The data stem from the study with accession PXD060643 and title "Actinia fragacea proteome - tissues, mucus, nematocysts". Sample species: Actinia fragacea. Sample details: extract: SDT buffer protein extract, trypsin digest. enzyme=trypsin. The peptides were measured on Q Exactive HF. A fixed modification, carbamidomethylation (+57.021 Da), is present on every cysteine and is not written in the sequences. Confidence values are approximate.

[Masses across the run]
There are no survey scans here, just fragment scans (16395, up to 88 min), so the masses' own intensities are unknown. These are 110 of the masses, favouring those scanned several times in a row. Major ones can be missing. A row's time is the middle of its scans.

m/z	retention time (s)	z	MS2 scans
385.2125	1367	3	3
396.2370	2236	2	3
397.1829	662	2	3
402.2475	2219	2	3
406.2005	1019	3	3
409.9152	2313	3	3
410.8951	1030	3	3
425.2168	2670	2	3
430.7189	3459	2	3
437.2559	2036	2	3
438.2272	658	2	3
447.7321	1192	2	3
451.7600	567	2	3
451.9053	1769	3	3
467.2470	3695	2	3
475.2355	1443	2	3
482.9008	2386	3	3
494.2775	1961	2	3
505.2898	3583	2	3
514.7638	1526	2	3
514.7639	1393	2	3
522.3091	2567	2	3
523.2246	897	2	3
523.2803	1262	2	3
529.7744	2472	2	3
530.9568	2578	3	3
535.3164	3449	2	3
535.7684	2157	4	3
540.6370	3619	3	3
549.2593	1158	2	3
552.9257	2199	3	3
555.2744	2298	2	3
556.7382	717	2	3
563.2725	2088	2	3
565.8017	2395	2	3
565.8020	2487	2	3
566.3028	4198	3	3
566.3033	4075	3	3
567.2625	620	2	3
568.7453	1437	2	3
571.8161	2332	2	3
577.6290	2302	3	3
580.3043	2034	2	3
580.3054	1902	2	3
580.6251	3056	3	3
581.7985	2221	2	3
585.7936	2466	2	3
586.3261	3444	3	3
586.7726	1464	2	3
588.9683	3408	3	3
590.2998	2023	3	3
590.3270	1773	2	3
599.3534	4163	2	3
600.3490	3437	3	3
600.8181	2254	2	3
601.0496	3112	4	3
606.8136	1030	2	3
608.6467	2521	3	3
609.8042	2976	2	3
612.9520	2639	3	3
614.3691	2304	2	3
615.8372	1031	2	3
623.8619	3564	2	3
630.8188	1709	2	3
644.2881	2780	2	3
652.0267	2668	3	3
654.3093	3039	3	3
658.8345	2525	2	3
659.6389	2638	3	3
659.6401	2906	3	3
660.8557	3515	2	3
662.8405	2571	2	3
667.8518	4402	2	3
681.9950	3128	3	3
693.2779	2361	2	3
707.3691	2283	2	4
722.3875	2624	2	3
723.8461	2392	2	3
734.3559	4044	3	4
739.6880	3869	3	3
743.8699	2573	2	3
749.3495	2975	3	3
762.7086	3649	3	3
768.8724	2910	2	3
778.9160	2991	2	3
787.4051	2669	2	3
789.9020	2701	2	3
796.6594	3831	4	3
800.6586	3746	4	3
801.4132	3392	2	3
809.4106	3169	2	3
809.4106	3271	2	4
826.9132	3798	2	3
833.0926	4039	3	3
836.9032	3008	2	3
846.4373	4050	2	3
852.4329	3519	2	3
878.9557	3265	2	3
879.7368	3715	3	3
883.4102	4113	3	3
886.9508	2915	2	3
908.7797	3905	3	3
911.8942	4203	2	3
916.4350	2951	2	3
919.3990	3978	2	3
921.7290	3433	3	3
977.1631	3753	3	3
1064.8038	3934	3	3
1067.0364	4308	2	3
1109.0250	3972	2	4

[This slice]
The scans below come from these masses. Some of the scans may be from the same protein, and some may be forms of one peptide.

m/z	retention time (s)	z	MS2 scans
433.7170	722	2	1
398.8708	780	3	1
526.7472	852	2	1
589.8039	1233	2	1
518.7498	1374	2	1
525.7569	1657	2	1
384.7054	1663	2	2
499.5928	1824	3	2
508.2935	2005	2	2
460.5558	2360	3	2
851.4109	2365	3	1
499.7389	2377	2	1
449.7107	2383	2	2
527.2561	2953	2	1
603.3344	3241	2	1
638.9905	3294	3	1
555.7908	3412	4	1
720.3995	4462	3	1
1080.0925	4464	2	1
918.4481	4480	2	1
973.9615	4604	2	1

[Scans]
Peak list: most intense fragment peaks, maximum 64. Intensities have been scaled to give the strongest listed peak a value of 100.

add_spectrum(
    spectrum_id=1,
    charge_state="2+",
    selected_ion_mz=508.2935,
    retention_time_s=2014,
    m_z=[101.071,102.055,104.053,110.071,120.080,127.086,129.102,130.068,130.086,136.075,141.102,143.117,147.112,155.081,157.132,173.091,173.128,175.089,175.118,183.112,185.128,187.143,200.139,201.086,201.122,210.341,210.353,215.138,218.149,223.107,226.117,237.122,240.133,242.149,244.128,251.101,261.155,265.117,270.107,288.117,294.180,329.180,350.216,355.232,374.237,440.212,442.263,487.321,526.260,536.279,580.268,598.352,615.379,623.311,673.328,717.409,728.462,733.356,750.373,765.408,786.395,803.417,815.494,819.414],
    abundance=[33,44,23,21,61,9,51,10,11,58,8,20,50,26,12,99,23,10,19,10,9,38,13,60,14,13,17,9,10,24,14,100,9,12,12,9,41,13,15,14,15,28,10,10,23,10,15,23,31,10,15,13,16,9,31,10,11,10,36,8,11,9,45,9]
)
Suggested sequence: AESLQLLNK, 0.99
Protein: Choline transporter-like protein (LOC116308009, A0A6P8J2K5, Actinia tenebrosa)
Ions assigned:
173.091	a2+
201.086	b2+
129.102	y1-H2O+
147.112	y1+
815.494	y7+
102.055	Imm-E
261.155	y2+
101.071	Imm-Q
329.180	internal SLQ
487.321	y4+
374.237	y3+
615.379	y5+
442.263	internal SLQL
270.107	b3-H2O+
288.117	b3+
598.352	y5-NH3+
244.128	y2-NH3+
130.086	y1-NH3+
728.462	y6+
355.232	internal LQL

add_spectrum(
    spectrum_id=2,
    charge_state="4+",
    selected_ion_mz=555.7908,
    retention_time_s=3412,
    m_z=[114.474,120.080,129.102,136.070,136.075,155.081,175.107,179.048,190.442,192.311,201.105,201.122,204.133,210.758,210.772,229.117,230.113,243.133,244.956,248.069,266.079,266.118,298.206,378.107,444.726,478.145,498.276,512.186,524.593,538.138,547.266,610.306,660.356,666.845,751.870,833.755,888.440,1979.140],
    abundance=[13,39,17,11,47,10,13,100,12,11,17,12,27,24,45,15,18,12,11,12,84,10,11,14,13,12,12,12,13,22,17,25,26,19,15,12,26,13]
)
Suggested sequence: KKQEGLSPMGYLPMLEVDGK, 0.90
Protein: Uncharacterized protein LOC116290139 (LOC116290139, A0A6P8H980, Actinia tenebrosa)
Ions assigned:
136.075	Imm-Y
204.133	y2+
660.356	y6+
888.440	y8+
610.306	b11++
666.845	b12++
547.266	y5+
129.102	b2++
201.105	y4-NH3++
444.726	y8++

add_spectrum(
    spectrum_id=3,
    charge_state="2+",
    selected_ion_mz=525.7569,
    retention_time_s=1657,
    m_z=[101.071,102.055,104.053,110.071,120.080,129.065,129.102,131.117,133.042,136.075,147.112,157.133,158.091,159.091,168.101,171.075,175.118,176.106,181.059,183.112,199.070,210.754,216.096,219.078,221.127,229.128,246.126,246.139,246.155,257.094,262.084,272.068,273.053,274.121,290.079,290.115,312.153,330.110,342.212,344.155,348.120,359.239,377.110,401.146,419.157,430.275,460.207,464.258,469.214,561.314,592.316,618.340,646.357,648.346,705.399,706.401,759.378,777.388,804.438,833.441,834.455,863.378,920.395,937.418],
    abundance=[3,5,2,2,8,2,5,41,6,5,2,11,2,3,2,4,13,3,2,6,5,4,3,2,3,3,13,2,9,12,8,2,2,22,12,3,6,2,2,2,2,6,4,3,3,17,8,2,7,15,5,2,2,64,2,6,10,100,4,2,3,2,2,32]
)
Suggested sequence: LCESMAIAR, 0.99
Protein: Uncharacterized protein LOC116290139 (LOC116290139, A0A6P8H980, Actinia tenebrosa)
Ions assigned:
777.388	y7+
648.346	y6+
937.418	y8+
274.121	b2+
430.275	y4+
561.314	y5+
175.118	y1+
246.126	a2+
290.079	internal CE
759.378	y7-H2O+
246.155	y2+
262.084	internal CE-CO
460.207	y8-H2O++
469.214	y8++
359.239	y3+
133.042	Imm-C(cam)
102.055	Imm-E
377.110	internal CES
290.115	internal SMA
229.128	y2-NH3+
419.157	internal ESMA
330.110	internal ESM-H2O
219.078	internal SM
920.395	y8-NH3+
158.091	y1-NH3+
342.212	y3-NH3+
272.068	internal CE-H2O
104.053	Imm-M
348.120	internal ESM

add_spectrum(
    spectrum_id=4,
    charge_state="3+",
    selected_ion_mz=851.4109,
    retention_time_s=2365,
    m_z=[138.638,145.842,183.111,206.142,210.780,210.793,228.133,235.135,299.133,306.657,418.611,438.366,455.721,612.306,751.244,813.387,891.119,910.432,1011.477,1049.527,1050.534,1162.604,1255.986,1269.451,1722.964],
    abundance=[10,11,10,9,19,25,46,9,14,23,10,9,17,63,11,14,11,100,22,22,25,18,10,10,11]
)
Suggested sequence: LNVDFTNHGVLMTEAPSNPPENR, 0.60
Protein: Actin-like (LOC116303049, A0A6P8IPH7, Actinia tenebrosa), if the peptide is right
Ions assigned:
910.432	y8+
612.306	y5+
228.133	b2+
306.657	y5++
455.721	y8++
299.133	internal PSN
813.387	y7+

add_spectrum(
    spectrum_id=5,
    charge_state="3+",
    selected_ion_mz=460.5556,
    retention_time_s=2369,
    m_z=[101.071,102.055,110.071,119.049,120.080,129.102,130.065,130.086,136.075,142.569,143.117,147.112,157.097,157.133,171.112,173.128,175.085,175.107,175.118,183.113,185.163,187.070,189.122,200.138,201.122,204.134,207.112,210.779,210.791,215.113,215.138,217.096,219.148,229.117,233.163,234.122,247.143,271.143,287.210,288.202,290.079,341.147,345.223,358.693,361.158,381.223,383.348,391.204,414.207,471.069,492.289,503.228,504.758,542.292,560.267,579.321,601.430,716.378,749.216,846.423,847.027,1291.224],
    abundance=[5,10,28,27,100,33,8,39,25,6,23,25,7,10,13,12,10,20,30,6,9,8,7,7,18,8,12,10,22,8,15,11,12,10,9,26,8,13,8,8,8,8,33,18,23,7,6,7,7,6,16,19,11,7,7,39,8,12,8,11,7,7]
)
Suggested sequence: none found

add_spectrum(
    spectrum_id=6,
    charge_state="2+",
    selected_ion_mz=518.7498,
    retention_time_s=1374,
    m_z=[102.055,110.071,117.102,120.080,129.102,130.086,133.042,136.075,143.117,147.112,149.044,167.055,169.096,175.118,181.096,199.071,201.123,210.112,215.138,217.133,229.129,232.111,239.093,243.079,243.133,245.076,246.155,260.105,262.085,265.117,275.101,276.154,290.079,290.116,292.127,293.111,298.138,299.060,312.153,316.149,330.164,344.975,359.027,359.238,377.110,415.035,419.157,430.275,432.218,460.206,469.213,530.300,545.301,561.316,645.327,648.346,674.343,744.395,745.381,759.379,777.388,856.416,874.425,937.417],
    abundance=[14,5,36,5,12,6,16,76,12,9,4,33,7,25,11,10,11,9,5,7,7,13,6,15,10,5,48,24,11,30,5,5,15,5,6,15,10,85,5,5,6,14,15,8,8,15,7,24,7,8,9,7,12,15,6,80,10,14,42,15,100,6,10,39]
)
Suggested sequence: VCESMAIAR, 0.99
Protein: Uncharacterized protein LOC116290139 (LOC116290139, A0A6P8H980, Actinia tenebrosa)
Ions assigned:
777.388	y7+
648.346	y6+
246.155	y2+
937.417	y8+
175.118	y1+
260.105	b2+
430.275	y4+
133.042	Imm-C(cam)
561.316	y5+
759.379	y7-H2O+
102.055	Imm-E
232.111	a2+
469.213	y8++
377.110	internal CES
359.238	y3+
460.206	y8-H2O++
419.157	internal ESMA
229.129	y2-NH3+
290.116	internal SMA

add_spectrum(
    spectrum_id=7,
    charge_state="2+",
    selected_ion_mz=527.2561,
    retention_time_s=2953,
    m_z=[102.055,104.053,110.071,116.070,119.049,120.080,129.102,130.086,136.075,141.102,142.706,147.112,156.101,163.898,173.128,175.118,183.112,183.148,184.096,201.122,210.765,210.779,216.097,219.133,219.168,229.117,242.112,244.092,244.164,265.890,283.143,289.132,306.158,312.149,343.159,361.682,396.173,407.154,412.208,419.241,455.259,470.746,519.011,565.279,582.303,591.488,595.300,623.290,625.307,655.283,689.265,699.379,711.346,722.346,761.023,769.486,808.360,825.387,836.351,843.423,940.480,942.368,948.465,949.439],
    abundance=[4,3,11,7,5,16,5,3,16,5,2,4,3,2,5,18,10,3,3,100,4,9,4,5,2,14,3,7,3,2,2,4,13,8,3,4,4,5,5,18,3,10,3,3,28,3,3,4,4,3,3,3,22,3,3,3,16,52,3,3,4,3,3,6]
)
Suggested sequence: DLNEYLMR, 0.99
Protein: Actin-like (LOC116303049, A0A6P8IPH7, Actinia tenebrosa)
Ions assigned:
201.122	a2+
825.387	y6+
582.303	y4+
711.346	y5+
175.118	y1+
419.241	y3+
808.360	y6-NH3+
136.075	Imm-Y
229.117	b2+
306.158	y2+
244.092	internal NE
407.154	internal NEY
216.097	internal NE-CO
289.132	y2-NH3+
102.055	Imm-E
565.279	y4-NH3+
343.159	b3+
104.053	Imm-M
283.143	y4-NH3++

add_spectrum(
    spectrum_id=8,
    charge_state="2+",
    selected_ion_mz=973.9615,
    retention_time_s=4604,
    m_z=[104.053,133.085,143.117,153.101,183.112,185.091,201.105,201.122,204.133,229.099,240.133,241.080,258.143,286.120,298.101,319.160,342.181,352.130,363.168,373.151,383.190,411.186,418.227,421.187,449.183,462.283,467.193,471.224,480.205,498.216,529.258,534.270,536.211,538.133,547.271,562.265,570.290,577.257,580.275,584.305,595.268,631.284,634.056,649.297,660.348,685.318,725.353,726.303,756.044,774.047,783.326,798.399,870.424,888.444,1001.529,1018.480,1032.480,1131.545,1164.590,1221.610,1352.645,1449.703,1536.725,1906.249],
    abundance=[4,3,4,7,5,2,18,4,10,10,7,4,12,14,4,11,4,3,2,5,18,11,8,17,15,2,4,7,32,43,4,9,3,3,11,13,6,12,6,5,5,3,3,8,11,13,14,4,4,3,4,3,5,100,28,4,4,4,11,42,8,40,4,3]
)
Relative to scan 2, this peptide measures about 273.23 Da lighter. Shared peaks include scan 2's y2+, y5+, y6+ and y8+.
Suggested sequence: [-17.0265]-QEGLSPMGYLPMLEVDGK, 0.99
Protein: Uncharacterized protein LOC116290139 (LOC116290139, A0A6P8H980, Actinia tenebrosa)
Ions assigned:
888.444	y8+
498.216	b5+
1221.610	y11+
1449.703	y13+
480.205	b5-H2O+
1001.529	y9+
383.190	a4+
201.105	internal PM-CO
449.183	internal PMGY
725.353	y13++
286.120	internal PMG
685.318	internal PMLEVD
562.265	internal PMGYL
258.143	internal GLS
577.257	b6-H2O+
319.160	y3+
1164.590	y10+
547.271	y5+
411.186	b4+
660.348	y6+
204.133	y2+
229.099	internal PM
1352.645	y12+
418.227	y4+
471.224	internal PMLE
240.133	internal GLS-H2O
570.290	internal PMLEV
183.112	internal LS-H2O
373.151	internal SPMG
870.424	y8-H2O+
595.268	b6+
726.303	b7+
342.181	internal LPM
201.122	internal LS
529.258	y5-H2O+
298.101	b3+
1536.725	y14+
104.053	Imm-M
783.326	b8+
241.080	b2+
352.130	internal MGY
185.091	internal SP

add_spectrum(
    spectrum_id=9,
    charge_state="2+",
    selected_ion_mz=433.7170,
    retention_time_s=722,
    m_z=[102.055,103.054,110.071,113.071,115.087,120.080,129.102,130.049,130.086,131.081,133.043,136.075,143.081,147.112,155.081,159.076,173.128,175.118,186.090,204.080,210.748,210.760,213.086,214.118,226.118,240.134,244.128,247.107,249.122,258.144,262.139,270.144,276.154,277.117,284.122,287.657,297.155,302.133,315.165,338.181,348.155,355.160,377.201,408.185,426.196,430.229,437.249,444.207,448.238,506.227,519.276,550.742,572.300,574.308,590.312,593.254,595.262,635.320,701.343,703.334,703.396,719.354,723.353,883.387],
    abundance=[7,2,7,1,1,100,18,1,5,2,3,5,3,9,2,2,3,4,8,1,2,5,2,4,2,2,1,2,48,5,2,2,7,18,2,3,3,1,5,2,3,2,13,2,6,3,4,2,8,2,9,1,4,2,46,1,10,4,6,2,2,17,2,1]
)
Suggested sequence: FEAAATEK, 0.99
Protein: Uncharacterized protein LOC116290139 (LOC116290139, A0A6P8H980, Actinia tenebrosa)
Ions assigned:
120.080	Imm-F
249.122	a2+
590.312	y6+
129.102	y1-H2O+
277.117	b2+
719.354	y7+
377.201	y3+
519.276	y5+
147.112	y1+
448.238	y4+
102.055	Imm-E
276.154	y2+
701.343	y7-H2O+
258.144	y2-H2O+
130.086	y1-NH3+
315.165	internal AAAT
572.300	y6-H2O+
214.118	internal AAA
430.229	y4-H2O+
348.155	b3+
143.081	internal AA
226.118	internal AAT-H2O
284.122	internal ATE-H2O
244.128	internal AAT
115.087	internal AA-CO
302.133	internal ATE

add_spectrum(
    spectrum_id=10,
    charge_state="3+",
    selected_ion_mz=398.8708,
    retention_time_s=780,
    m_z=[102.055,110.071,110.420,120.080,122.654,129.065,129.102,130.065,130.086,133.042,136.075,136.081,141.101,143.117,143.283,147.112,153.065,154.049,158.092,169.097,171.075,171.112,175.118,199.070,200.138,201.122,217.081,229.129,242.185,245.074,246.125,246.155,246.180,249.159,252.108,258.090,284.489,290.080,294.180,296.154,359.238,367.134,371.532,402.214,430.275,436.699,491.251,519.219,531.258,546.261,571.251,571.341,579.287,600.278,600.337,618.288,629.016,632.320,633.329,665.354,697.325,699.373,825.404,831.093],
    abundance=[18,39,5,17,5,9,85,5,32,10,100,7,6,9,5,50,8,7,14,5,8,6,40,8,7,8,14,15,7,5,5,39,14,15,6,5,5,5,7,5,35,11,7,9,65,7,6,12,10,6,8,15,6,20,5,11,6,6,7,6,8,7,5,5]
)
Against scan 3, the neutral mass is about 144.09 Da heavier. The peaks in common include that scan's y1+, y2+, y3+ and y4+.
Suggested sequence: KLCESM[+15.9949]AIAR, 0.99
Protein: Uncharacterized protein LOC116290139 (LOC116290139, A0A6P8H980, Actinia tenebrosa)
Ions assigned:
430.275	y4+
175.118	y1+
246.155	y2+
359.238	y3+
600.278	b5-H2O+
102.055	Imm-E
229.129	y2-NH3+
158.092	y1-NH3+
618.288	b5+
531.258	b4+
133.042	Imm-C(cam)
402.214	b3+
242.185	b2+

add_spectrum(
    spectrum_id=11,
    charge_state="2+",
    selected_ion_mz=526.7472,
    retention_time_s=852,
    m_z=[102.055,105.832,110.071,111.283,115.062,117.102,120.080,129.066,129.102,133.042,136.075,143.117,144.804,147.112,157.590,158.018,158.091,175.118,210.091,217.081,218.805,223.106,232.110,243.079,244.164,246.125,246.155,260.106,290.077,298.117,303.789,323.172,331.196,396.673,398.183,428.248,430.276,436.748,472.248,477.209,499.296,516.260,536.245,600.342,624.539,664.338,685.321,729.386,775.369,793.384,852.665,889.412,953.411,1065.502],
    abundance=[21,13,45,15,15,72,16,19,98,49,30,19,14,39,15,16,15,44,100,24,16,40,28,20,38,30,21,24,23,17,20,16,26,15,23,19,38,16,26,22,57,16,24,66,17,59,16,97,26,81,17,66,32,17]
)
Compared with scan 6, the neutral mass is about 15.99 Da heavier. Recurring here: that scan's b2+, y1+, y2+ and y4+. Shifted by that mass, divided by the ion's charge: scan 6's y6+ to 664.338, y7+ to 793.384, y8+ to 953.411, y8++ to 477.209.
Suggested sequence: VCESM[+15.9949]AIAR, 0.99
Protein: Uncharacterized protein LOC116290139 (LOC116290139, A0A6P8H980, Actinia tenebrosa)
Ions assigned:
729.386	y7-CH4SO+
793.384	y7+
600.342	y6-CH4SO+
889.412	y8-CH4SO+
664.338	y6+
133.042	Imm-C(cam)
175.118	y1+
430.276	y4+
953.411	y8+
232.110	a2+
775.369	y7-H2O+
260.106	b2+
477.209	y8++
102.055	Imm-E
246.155	y2+
158.091	y1-NH3+

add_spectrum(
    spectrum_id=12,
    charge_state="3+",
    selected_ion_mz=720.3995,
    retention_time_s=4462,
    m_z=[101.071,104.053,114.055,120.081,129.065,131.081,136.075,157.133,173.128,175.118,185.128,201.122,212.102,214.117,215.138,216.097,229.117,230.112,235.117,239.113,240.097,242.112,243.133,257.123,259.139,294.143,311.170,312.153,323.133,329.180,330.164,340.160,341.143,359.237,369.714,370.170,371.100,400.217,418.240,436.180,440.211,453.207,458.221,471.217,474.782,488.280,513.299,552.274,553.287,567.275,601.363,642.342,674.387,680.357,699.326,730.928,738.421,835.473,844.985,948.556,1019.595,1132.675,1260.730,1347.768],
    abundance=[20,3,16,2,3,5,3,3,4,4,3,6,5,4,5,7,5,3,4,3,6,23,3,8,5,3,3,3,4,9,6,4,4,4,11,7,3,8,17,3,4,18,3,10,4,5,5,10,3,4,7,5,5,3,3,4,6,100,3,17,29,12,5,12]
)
Suggested sequence: [+42.0106]-AQQTVEISQLAIPHLEALR, 0.99
Protein: Prefoldin subunit 5-like isoform X1 (LOC116289090, A0A6P8HGW3, Actinia tenebrosa)
Ions assigned:
835.473	y7+
1019.595	y9+
242.112	b2+
101.071	Imm-Q
453.207	b4-H2O+
418.240	y7++
948.556	y8+
114.055	b1+
1132.675	y10+
1347.768	y12+
369.714	y6++
552.274	b5-H2O+
471.217	b4+
329.180	internal QTV
257.123	internal QQ
400.217	internal SQLA
216.097	internal SQ
370.170	b3+
601.363	y5+
738.421	y6+
201.122	internal TV
330.164	internal TVE
1260.730	y11+
674.387	y12++
212.102	internal QT-H2O
229.117	internal VE
215.138	internal EI-CO
488.280	y4+
730.928	y13++
474.782	y8++
235.117	internal PH
175.118	y1+
359.237	y3+
173.128	internal TV-CO
214.117	a2+
458.221	internal QTVE
312.153	internal TVE-H2O
311.170	internal QTV-H2O
230.112	internal QT
185.128	internal LA
699.326	b6+
844.985	y15++
157.133	internal LA-CO
243.133	internal EI

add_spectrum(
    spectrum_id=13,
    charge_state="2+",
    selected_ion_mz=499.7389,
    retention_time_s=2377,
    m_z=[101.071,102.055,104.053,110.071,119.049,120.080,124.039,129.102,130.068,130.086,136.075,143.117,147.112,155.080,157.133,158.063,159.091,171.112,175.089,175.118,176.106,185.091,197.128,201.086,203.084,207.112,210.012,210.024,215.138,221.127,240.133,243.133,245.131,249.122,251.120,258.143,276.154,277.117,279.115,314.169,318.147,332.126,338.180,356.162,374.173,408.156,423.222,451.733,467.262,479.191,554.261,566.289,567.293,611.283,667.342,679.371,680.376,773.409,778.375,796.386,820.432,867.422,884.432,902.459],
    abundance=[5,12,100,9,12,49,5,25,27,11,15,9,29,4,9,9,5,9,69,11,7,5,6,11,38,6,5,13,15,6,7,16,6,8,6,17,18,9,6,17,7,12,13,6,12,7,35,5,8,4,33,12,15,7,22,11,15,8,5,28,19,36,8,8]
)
Suggested sequence: MAEIMFEK, 0.99
Protein: Actin-like (LOC116303049, A0A6P8IPH7, Actinia tenebrosa)
Ions assigned:
104.053	Imm-M
175.089	a2+
120.080	Imm-F
203.084	b2+
867.422	y7+
423.222	y3+
554.261	y4+
147.112	y1+
796.386	y6+
129.102	y1-H2O+
667.342	y5+
276.154	y2+
314.169	internal AEI
258.143	y2-H2O+
243.133	internal EI
215.138	internal EI-CO
332.126	b3+
102.055	Imm-E
374.173	internal EIM
201.086	internal AE
130.086	y1-NH3+
277.117	internal FE
249.122	internal FE-CO
408.156	internal MFE
356.162	internal EIM-H2O
245.131	internal IM
251.120	internal MF-CO
279.115	internal MF
778.375	y6-H2O+

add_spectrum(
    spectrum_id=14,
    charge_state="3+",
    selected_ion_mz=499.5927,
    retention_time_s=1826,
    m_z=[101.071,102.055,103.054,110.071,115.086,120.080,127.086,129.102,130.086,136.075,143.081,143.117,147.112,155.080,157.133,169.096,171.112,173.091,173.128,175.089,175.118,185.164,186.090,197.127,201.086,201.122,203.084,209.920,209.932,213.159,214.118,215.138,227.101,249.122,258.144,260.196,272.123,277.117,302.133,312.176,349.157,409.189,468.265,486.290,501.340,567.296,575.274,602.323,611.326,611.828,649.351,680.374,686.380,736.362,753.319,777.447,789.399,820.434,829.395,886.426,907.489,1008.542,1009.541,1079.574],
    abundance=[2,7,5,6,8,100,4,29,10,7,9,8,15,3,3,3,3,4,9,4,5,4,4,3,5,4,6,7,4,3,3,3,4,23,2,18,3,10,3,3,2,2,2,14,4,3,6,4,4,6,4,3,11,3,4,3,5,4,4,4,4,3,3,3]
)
Suggested sequence: FEAAATEKYPELK, 0.99
Protein: Uncharacterized protein LOC116290139 (LOC116290139, A0A6P8H980, Actinia tenebrosa)
Ions assigned:
120.080	Imm-F
129.102	y1-H2O+
249.122	a2+
260.196	y2+
147.112	y1+
486.290	y4+
130.086	y1-NH3+
277.117	b2+
143.081	internal AA
115.086	internal AA-CO
102.055	Imm-E
136.075	Imm-Y
201.086	internal EA
649.351	y5+
173.091	internal AT
227.101	internal PE
302.133	internal ATE
155.080	internal AT-H2O
272.123	internal EAA
214.118	internal AAA
777.447	y6+
258.144	internal EK

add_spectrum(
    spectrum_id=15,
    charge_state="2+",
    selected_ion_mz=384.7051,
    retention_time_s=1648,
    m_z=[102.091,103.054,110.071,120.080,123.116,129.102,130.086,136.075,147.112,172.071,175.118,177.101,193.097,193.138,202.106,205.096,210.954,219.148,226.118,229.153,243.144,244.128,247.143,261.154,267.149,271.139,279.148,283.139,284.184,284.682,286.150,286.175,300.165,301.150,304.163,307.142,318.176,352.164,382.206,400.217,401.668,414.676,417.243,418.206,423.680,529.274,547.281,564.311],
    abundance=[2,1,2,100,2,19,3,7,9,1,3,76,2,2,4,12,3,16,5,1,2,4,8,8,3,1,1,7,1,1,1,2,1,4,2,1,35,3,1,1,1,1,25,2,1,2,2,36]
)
Suggested sequence: GFFVGNK, 0.99
Protein: Uncharacterized protein LOC116290139 (LOC116290139, A0A6P8H980, Actinia tenebrosa)
Ions assigned:
120.080	Imm-F
177.101	a2+
564.311	y5+
318.176	y3+
417.243	y4+
129.102	y1-H2O+
219.148	internal FV-CO
205.096	b2+
147.112	y1+
247.143	internal FV
261.154	y2+
244.128	y2-NH3+
301.150	y3-NH3+
352.164	b3+
130.086	y1-NH3+
243.144	y2-H2O+
418.206	internal FVGN
304.163	internal FVG
547.281	y5-NH3+
400.217	y4-NH3+
271.139	internal VGN
300.165	y3-H2O+
172.071	internal GN

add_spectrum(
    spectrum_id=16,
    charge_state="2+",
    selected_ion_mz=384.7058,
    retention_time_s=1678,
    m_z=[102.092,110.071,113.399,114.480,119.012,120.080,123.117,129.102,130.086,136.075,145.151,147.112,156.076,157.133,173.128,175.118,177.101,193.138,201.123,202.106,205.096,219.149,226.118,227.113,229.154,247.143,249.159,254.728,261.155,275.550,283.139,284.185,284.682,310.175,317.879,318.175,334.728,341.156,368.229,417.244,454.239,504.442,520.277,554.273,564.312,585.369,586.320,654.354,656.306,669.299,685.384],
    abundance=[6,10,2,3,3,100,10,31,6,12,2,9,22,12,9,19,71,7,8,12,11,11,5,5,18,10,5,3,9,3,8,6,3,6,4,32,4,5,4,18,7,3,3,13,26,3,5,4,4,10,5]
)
The same precursor as scan 15. Recurring here: that scan's b2+, y1+, y2+, y3+, y4+ and y5+.
Suggested sequence: GFFVGNK, 0.99
Protein: Uncharacterized protein LOC116290139 (LOC116290139, A0A6P8H980, Actinia tenebrosa)
Ions assigned:
120.080	Imm-F
177.101	a2+
318.175	y3+
129.102	y1-H2O+
564.312	y5+
417.244	y4+
219.149	internal FV-CO
205.096	b2+
247.143	internal FV
147.112	y1+
261.155	y2+
130.086	y1-NH3+

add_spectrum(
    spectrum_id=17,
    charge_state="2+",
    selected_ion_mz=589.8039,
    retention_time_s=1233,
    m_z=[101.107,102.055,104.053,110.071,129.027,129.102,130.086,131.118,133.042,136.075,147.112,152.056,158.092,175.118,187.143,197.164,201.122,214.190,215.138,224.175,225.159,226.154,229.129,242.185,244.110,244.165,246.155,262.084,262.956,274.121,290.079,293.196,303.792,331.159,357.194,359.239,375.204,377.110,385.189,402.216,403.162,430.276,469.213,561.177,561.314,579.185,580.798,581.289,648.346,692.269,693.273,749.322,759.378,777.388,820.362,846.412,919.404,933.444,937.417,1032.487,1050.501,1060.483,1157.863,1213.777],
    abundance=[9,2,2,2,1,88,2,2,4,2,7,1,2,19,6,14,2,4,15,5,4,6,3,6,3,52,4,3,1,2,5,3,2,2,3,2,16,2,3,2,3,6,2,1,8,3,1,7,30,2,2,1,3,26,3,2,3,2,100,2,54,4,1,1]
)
Against scan 10, the neutral mass is about 16.00 Da lighter. Shared peaks include scan 10's b2+, b3+, y1+, y2+, y3+ and y4+.
Suggested sequence: KLCESMAIAR, 0.99
Protein: Uncharacterized protein LOC116290139 (LOC116290139, A0A6P8H980, Actinia tenebrosa)
Ions assigned:
937.417	y8+
1050.501	y9+
648.346	y6+
777.388	y7+
175.118	y1+
101.107	a1+
561.314	y5+
581.289	parent-NH3++
242.185	b2+
430.276	y4+
290.079	internal CE
224.175	b2-H2O+
133.042	Imm-C(cam)
225.159	b2-NH3+
214.190	a2+
246.155	y2+
229.129	y2-NH3+
385.189	b3-NH3+
820.362	b7+
262.084	internal CE-CO
759.378	y7-H2O+
919.404	y8-H2O+
403.162	internal LCE
377.110	internal CES
402.216	b3+
469.213	y8++
158.092	y1-NH3+
274.121	internal LC
359.239	y3+
104.053	Imm-M
933.444	b8+
1032.487	y9-H2O+
102.055	Imm-E
749.322	b6+
580.798	parent-H2O++

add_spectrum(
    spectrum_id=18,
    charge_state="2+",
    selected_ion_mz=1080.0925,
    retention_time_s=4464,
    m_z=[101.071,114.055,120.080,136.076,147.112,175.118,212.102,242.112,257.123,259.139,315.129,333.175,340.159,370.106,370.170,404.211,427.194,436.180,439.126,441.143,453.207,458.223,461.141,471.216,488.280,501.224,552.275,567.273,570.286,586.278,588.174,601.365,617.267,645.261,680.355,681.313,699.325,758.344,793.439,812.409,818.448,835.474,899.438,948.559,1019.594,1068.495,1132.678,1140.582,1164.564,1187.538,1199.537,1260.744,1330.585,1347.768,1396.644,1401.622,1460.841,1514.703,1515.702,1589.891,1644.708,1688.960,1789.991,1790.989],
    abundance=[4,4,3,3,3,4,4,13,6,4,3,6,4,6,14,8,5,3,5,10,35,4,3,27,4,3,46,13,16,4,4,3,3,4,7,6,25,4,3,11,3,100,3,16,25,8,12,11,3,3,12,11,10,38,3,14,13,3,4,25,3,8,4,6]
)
The same neutral mass as scan 12, at another charge and at about the same time. Shared peaks include scan 12's y4+, y5+, y7+, y8+, y9+, y10+, y11+ and y12+.
Suggested sequence: [+42.0106]-AQQTVEISQLAIPHLEALR, 0.99
Protein: Prefoldin subunit 5-like isoform X1 (LOC116289090, A0A6P8HGW3, Actinia tenebrosa)
Ions assigned:
835.474	y7+
552.275	b5-H2O+
1347.768	y12+
453.207	b4-H2O+
471.216	b4+
699.325	b6+
1589.891	y14+
1019.594	y9+
948.559	y8+
570.286	b5+
370.170	b3+
242.112	b2+
1460.841	y13+
1132.678	y10+
1140.582	b10+
812.409	b7+
1260.744	y11+
1688.960	y15+
681.313	b6-H2O+
1790.989	y16+ isotope
257.123	internal QQ
175.118	y1+
458.223	internal QTVE
101.071	Imm-Q
1789.991	y16+
488.280	y4+
114.055	b1+
899.438	b8+
818.448	y7-NH3+
601.365	y5+

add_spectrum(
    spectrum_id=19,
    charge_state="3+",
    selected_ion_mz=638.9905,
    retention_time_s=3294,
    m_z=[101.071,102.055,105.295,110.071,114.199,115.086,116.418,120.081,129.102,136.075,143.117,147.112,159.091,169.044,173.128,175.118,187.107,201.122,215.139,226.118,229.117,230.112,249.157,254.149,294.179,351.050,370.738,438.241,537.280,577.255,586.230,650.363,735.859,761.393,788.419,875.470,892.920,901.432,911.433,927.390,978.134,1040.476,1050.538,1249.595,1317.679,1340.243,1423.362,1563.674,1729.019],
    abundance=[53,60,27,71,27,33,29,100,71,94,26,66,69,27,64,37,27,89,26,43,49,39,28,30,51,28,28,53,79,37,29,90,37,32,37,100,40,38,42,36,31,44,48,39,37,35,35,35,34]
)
Suggested sequence: ISLNHTMNEPQIGWFK, 0.99
Protein: Aconitate hydratase, mitochondrial (LOC116305965, A0A6P8IWQ4, Actinia tenebrosa)
Ions assigned:
875.470	y7+
120.081	Imm-F
650.363	y5+
201.122	b2+
537.280	y4+
110.071	Imm-H
129.102	y1-H2O+
159.091	Imm-W
147.112	y1+
173.128	a2+
102.055	Imm-E
101.071	Imm-Q
438.241	y7++
294.179	y2+
1040.476	b9+
226.118	internal PQ
911.433	b8+
892.920	y15-NH3++
1249.595	y10+
901.432	y15++
761.393	y6-NH3+

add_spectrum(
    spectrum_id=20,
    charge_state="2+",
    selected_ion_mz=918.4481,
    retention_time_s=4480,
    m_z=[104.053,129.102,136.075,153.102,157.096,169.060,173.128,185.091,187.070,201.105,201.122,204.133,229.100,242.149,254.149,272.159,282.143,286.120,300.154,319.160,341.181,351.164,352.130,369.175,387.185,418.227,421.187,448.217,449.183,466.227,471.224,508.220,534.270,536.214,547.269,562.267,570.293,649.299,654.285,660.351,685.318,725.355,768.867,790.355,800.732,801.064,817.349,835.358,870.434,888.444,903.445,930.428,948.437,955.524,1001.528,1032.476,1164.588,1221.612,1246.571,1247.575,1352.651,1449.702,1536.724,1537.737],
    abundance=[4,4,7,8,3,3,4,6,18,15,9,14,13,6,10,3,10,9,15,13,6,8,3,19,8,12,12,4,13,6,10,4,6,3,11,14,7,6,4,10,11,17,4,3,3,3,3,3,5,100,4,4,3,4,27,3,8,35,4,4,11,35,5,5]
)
Relative to scan 2, this peptide measures about 384.25 Da lighter. The peaks in common include scan 2's y2+, y5+, y6+ and y8+.
Suggested sequence: EGLSPMGYLPMLEVDGK, 0.99
Protein: Uncharacterized protein LOC116290139 (LOC116290139, A0A6P8H980, Actinia tenebrosa)
Ions assigned:
888.444	y8+
1221.612	y11+
1449.702	y13+
1001.528	y9+
369.175	b4-H2O+
187.070	b2+
725.355	y13++
300.154	b3+
201.105	internal PM-CO
204.133	y2+
562.267	internal PMGYL
229.100	internal PM
449.183	internal PMGY
319.160	y3+
418.227	y4+
685.318	internal PMLEVD
1352.651	y12+
547.269	y5+
471.224	internal PMLE
282.143	b3-H2O+
660.351	y6+
286.120	internal PMG
201.122	internal LS
387.185	b4+
1164.588	y10+
136.075	Imm-Y
570.293	internal PMLEV
185.091	internal SP
466.227	b5-H2O+
870.434	y8-H2O+
1537.737	y14+ isotope
1536.724	y14+
104.053	Imm-M
768.867	y14++
173.128	internal LS-CO
129.102	y1-H2O+
654.285	b7-H2O+
930.428	b9-H2O+
272.159	a3+
948.437	b9+
817.349	b8-H2O+
169.060	b2-H2O+
352.130	internal MGY
157.096	internal SP-CO
835.358	b8+

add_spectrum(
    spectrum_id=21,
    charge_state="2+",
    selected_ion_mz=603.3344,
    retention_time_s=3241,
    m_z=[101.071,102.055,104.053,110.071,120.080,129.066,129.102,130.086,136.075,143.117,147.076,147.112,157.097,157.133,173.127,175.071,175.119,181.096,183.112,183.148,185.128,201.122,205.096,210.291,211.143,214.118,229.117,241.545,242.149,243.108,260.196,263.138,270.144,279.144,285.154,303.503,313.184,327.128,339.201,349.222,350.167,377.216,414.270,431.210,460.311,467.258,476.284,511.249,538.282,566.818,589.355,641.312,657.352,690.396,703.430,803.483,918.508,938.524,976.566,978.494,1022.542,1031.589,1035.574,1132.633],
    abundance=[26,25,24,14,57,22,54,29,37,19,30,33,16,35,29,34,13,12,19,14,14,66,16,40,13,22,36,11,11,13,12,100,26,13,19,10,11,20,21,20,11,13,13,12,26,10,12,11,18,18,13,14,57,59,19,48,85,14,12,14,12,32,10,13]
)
Suggested sequence: SSLDLTESLIK, 0.99
Protein: Angiotensin-converting enzyme (LOC116307529, A0A6P8JA18, Actinia tenebrosa)
Ions assigned:
918.508	y8+
690.396	y6+
129.102	y1-H2O+
803.483	y7+
175.071	b2+
147.112	y1+
1031.589	y9+
147.076	a2+
130.086	y1-NH3+
460.311	y4+
270.144	b3-H2O+
102.055	Imm-E
589.355	y5+
260.196	y2+
431.210	internal LTES

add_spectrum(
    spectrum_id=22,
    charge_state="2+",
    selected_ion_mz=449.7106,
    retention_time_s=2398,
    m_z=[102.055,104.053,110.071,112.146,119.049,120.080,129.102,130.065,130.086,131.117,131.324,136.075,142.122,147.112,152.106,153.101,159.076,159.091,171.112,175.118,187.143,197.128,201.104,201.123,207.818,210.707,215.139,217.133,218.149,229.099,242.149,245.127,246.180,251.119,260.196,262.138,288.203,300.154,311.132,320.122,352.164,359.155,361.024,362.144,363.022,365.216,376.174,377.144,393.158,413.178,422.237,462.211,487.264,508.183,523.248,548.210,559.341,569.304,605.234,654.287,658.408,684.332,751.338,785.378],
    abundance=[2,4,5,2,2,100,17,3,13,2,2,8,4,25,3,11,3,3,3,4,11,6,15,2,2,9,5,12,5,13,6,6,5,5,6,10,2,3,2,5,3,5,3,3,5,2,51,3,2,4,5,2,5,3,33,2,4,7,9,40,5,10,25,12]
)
Suggested sequence: FPMFNDK, 0.99
Protein: Skeletal aspartic acid-rich protein 2-like isoform X1 (LOC116300756, A0A6P8IFK8, Actinia tenebrosa)
Ions assigned:
120.080	Imm-F
654.287	y5+
523.248	y4+
147.112	y1+
751.338	y6+
129.102	y1-H2O+
201.104	internal PM-CO
229.099	internal PM
130.086	y1-NH3+
217.133	a2+
262.138	y2+
605.234	internal PMFND
245.127	b2+
359.155	y3-NH3+
104.053	Imm-M
377.144	internal FND
508.183	internal MFND
393.158	internal MFN

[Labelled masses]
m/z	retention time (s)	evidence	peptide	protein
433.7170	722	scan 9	FEAAATEK	Uncharacterized protein LOC116290139 (A0A6P8H980)
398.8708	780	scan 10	KLCESM[+15.9949]AIAR	Uncharacterized protein LOC116290139 (A0A6P8H980)
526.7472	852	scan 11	VCESM[+15.9949]AIAR	Uncharacterized protein LOC116290139 (A0A6P8H980)
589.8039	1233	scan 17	KLCESMAIAR	Uncharacterized protein LOC116290139 (A0A6P8H980)
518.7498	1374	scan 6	VCESMAIAR	Uncharacterized protein LOC116290139 (A0A6P8H980)
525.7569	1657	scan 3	LCESMAIAR	Uncharacterized protein LOC116290139 (A0A6P8H980)
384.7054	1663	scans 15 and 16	GFFVGNK	Uncharacterized protein LOC116290139 (A0A6P8H980)
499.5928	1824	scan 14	FEAAATEKYPELK	Uncharacterized protein LOC116290139 (A0A6P8H980)
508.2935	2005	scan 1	AESLQLLNK	Choline transporter-like protein (A0A6P8J2K5)
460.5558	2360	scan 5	unknown	-
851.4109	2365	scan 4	LNVDFTNHGVLMTEAPSNPPENR (uncertain)	Actin-like (A0A6P8IPH7), if the peptide is right
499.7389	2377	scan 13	MAEIMFEK	Actin-like (A0A6P8IPH7)
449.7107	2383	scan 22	FPMFNDK	Skeletal aspartic acid-rich protein 2-like isoform X1 (A0A6P8IFK8)
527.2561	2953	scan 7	DLNEYLMR	Actin-like (A0A6P8IPH7)
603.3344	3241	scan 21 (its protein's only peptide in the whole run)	SSLDLTESLIK	Angiotensin-converting enzyme (A0A6P8JA18) (rests on one peptide)
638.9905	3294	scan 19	ISLNHTMNEPQIGWFK	Aconitate hydratase, mitochondrial (A0A6P8IWQ4)
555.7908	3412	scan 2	KKQEGLSPMGYLPMLEVDGK	Uncharacterized protein LOC116290139 (A0A6P8H980)
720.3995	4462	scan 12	[+42.0106]-AQQTVEISQLAIPHLEALR	Prefoldin subunit 5-like isoform X1 (A0A6P8HGW3)
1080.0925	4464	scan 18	[+42.0106]-AQQTVEISQLAIPHLEALR	Prefoldin subunit 5-like isoform X1 (A0A6P8HGW3)
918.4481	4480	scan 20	EGLSPMGYLPMLEVDGK	Uncharacterized protein LOC116290139 (A0A6P8H980)
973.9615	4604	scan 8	[-17.0265]-QEGLSPMGYLPMLEVDGK	Uncharacterized protein LOC116290139 (A0A6P8H980)

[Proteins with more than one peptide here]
- Scans 2, 3, 6, 8, 9, 10, 11, 14, 15, 16, 17 and 20: 9 peptides of Uncharacterized protein LOC116290139 (LOC116290139, A0A6P8H980, Actinia tenebrosa). These scans cover residues 45-61, 63-71, 147-153, 268-297 and 394-406 of its 430 residues.
- Scans 7 and 13: 2 peptides of Actin-like (LOC116303049, A0A6P8IPH7, Actinia tenebrosa). These scans cover residues 106-113 and 171-178 of its 350 residues. Scan 4 may belong here too.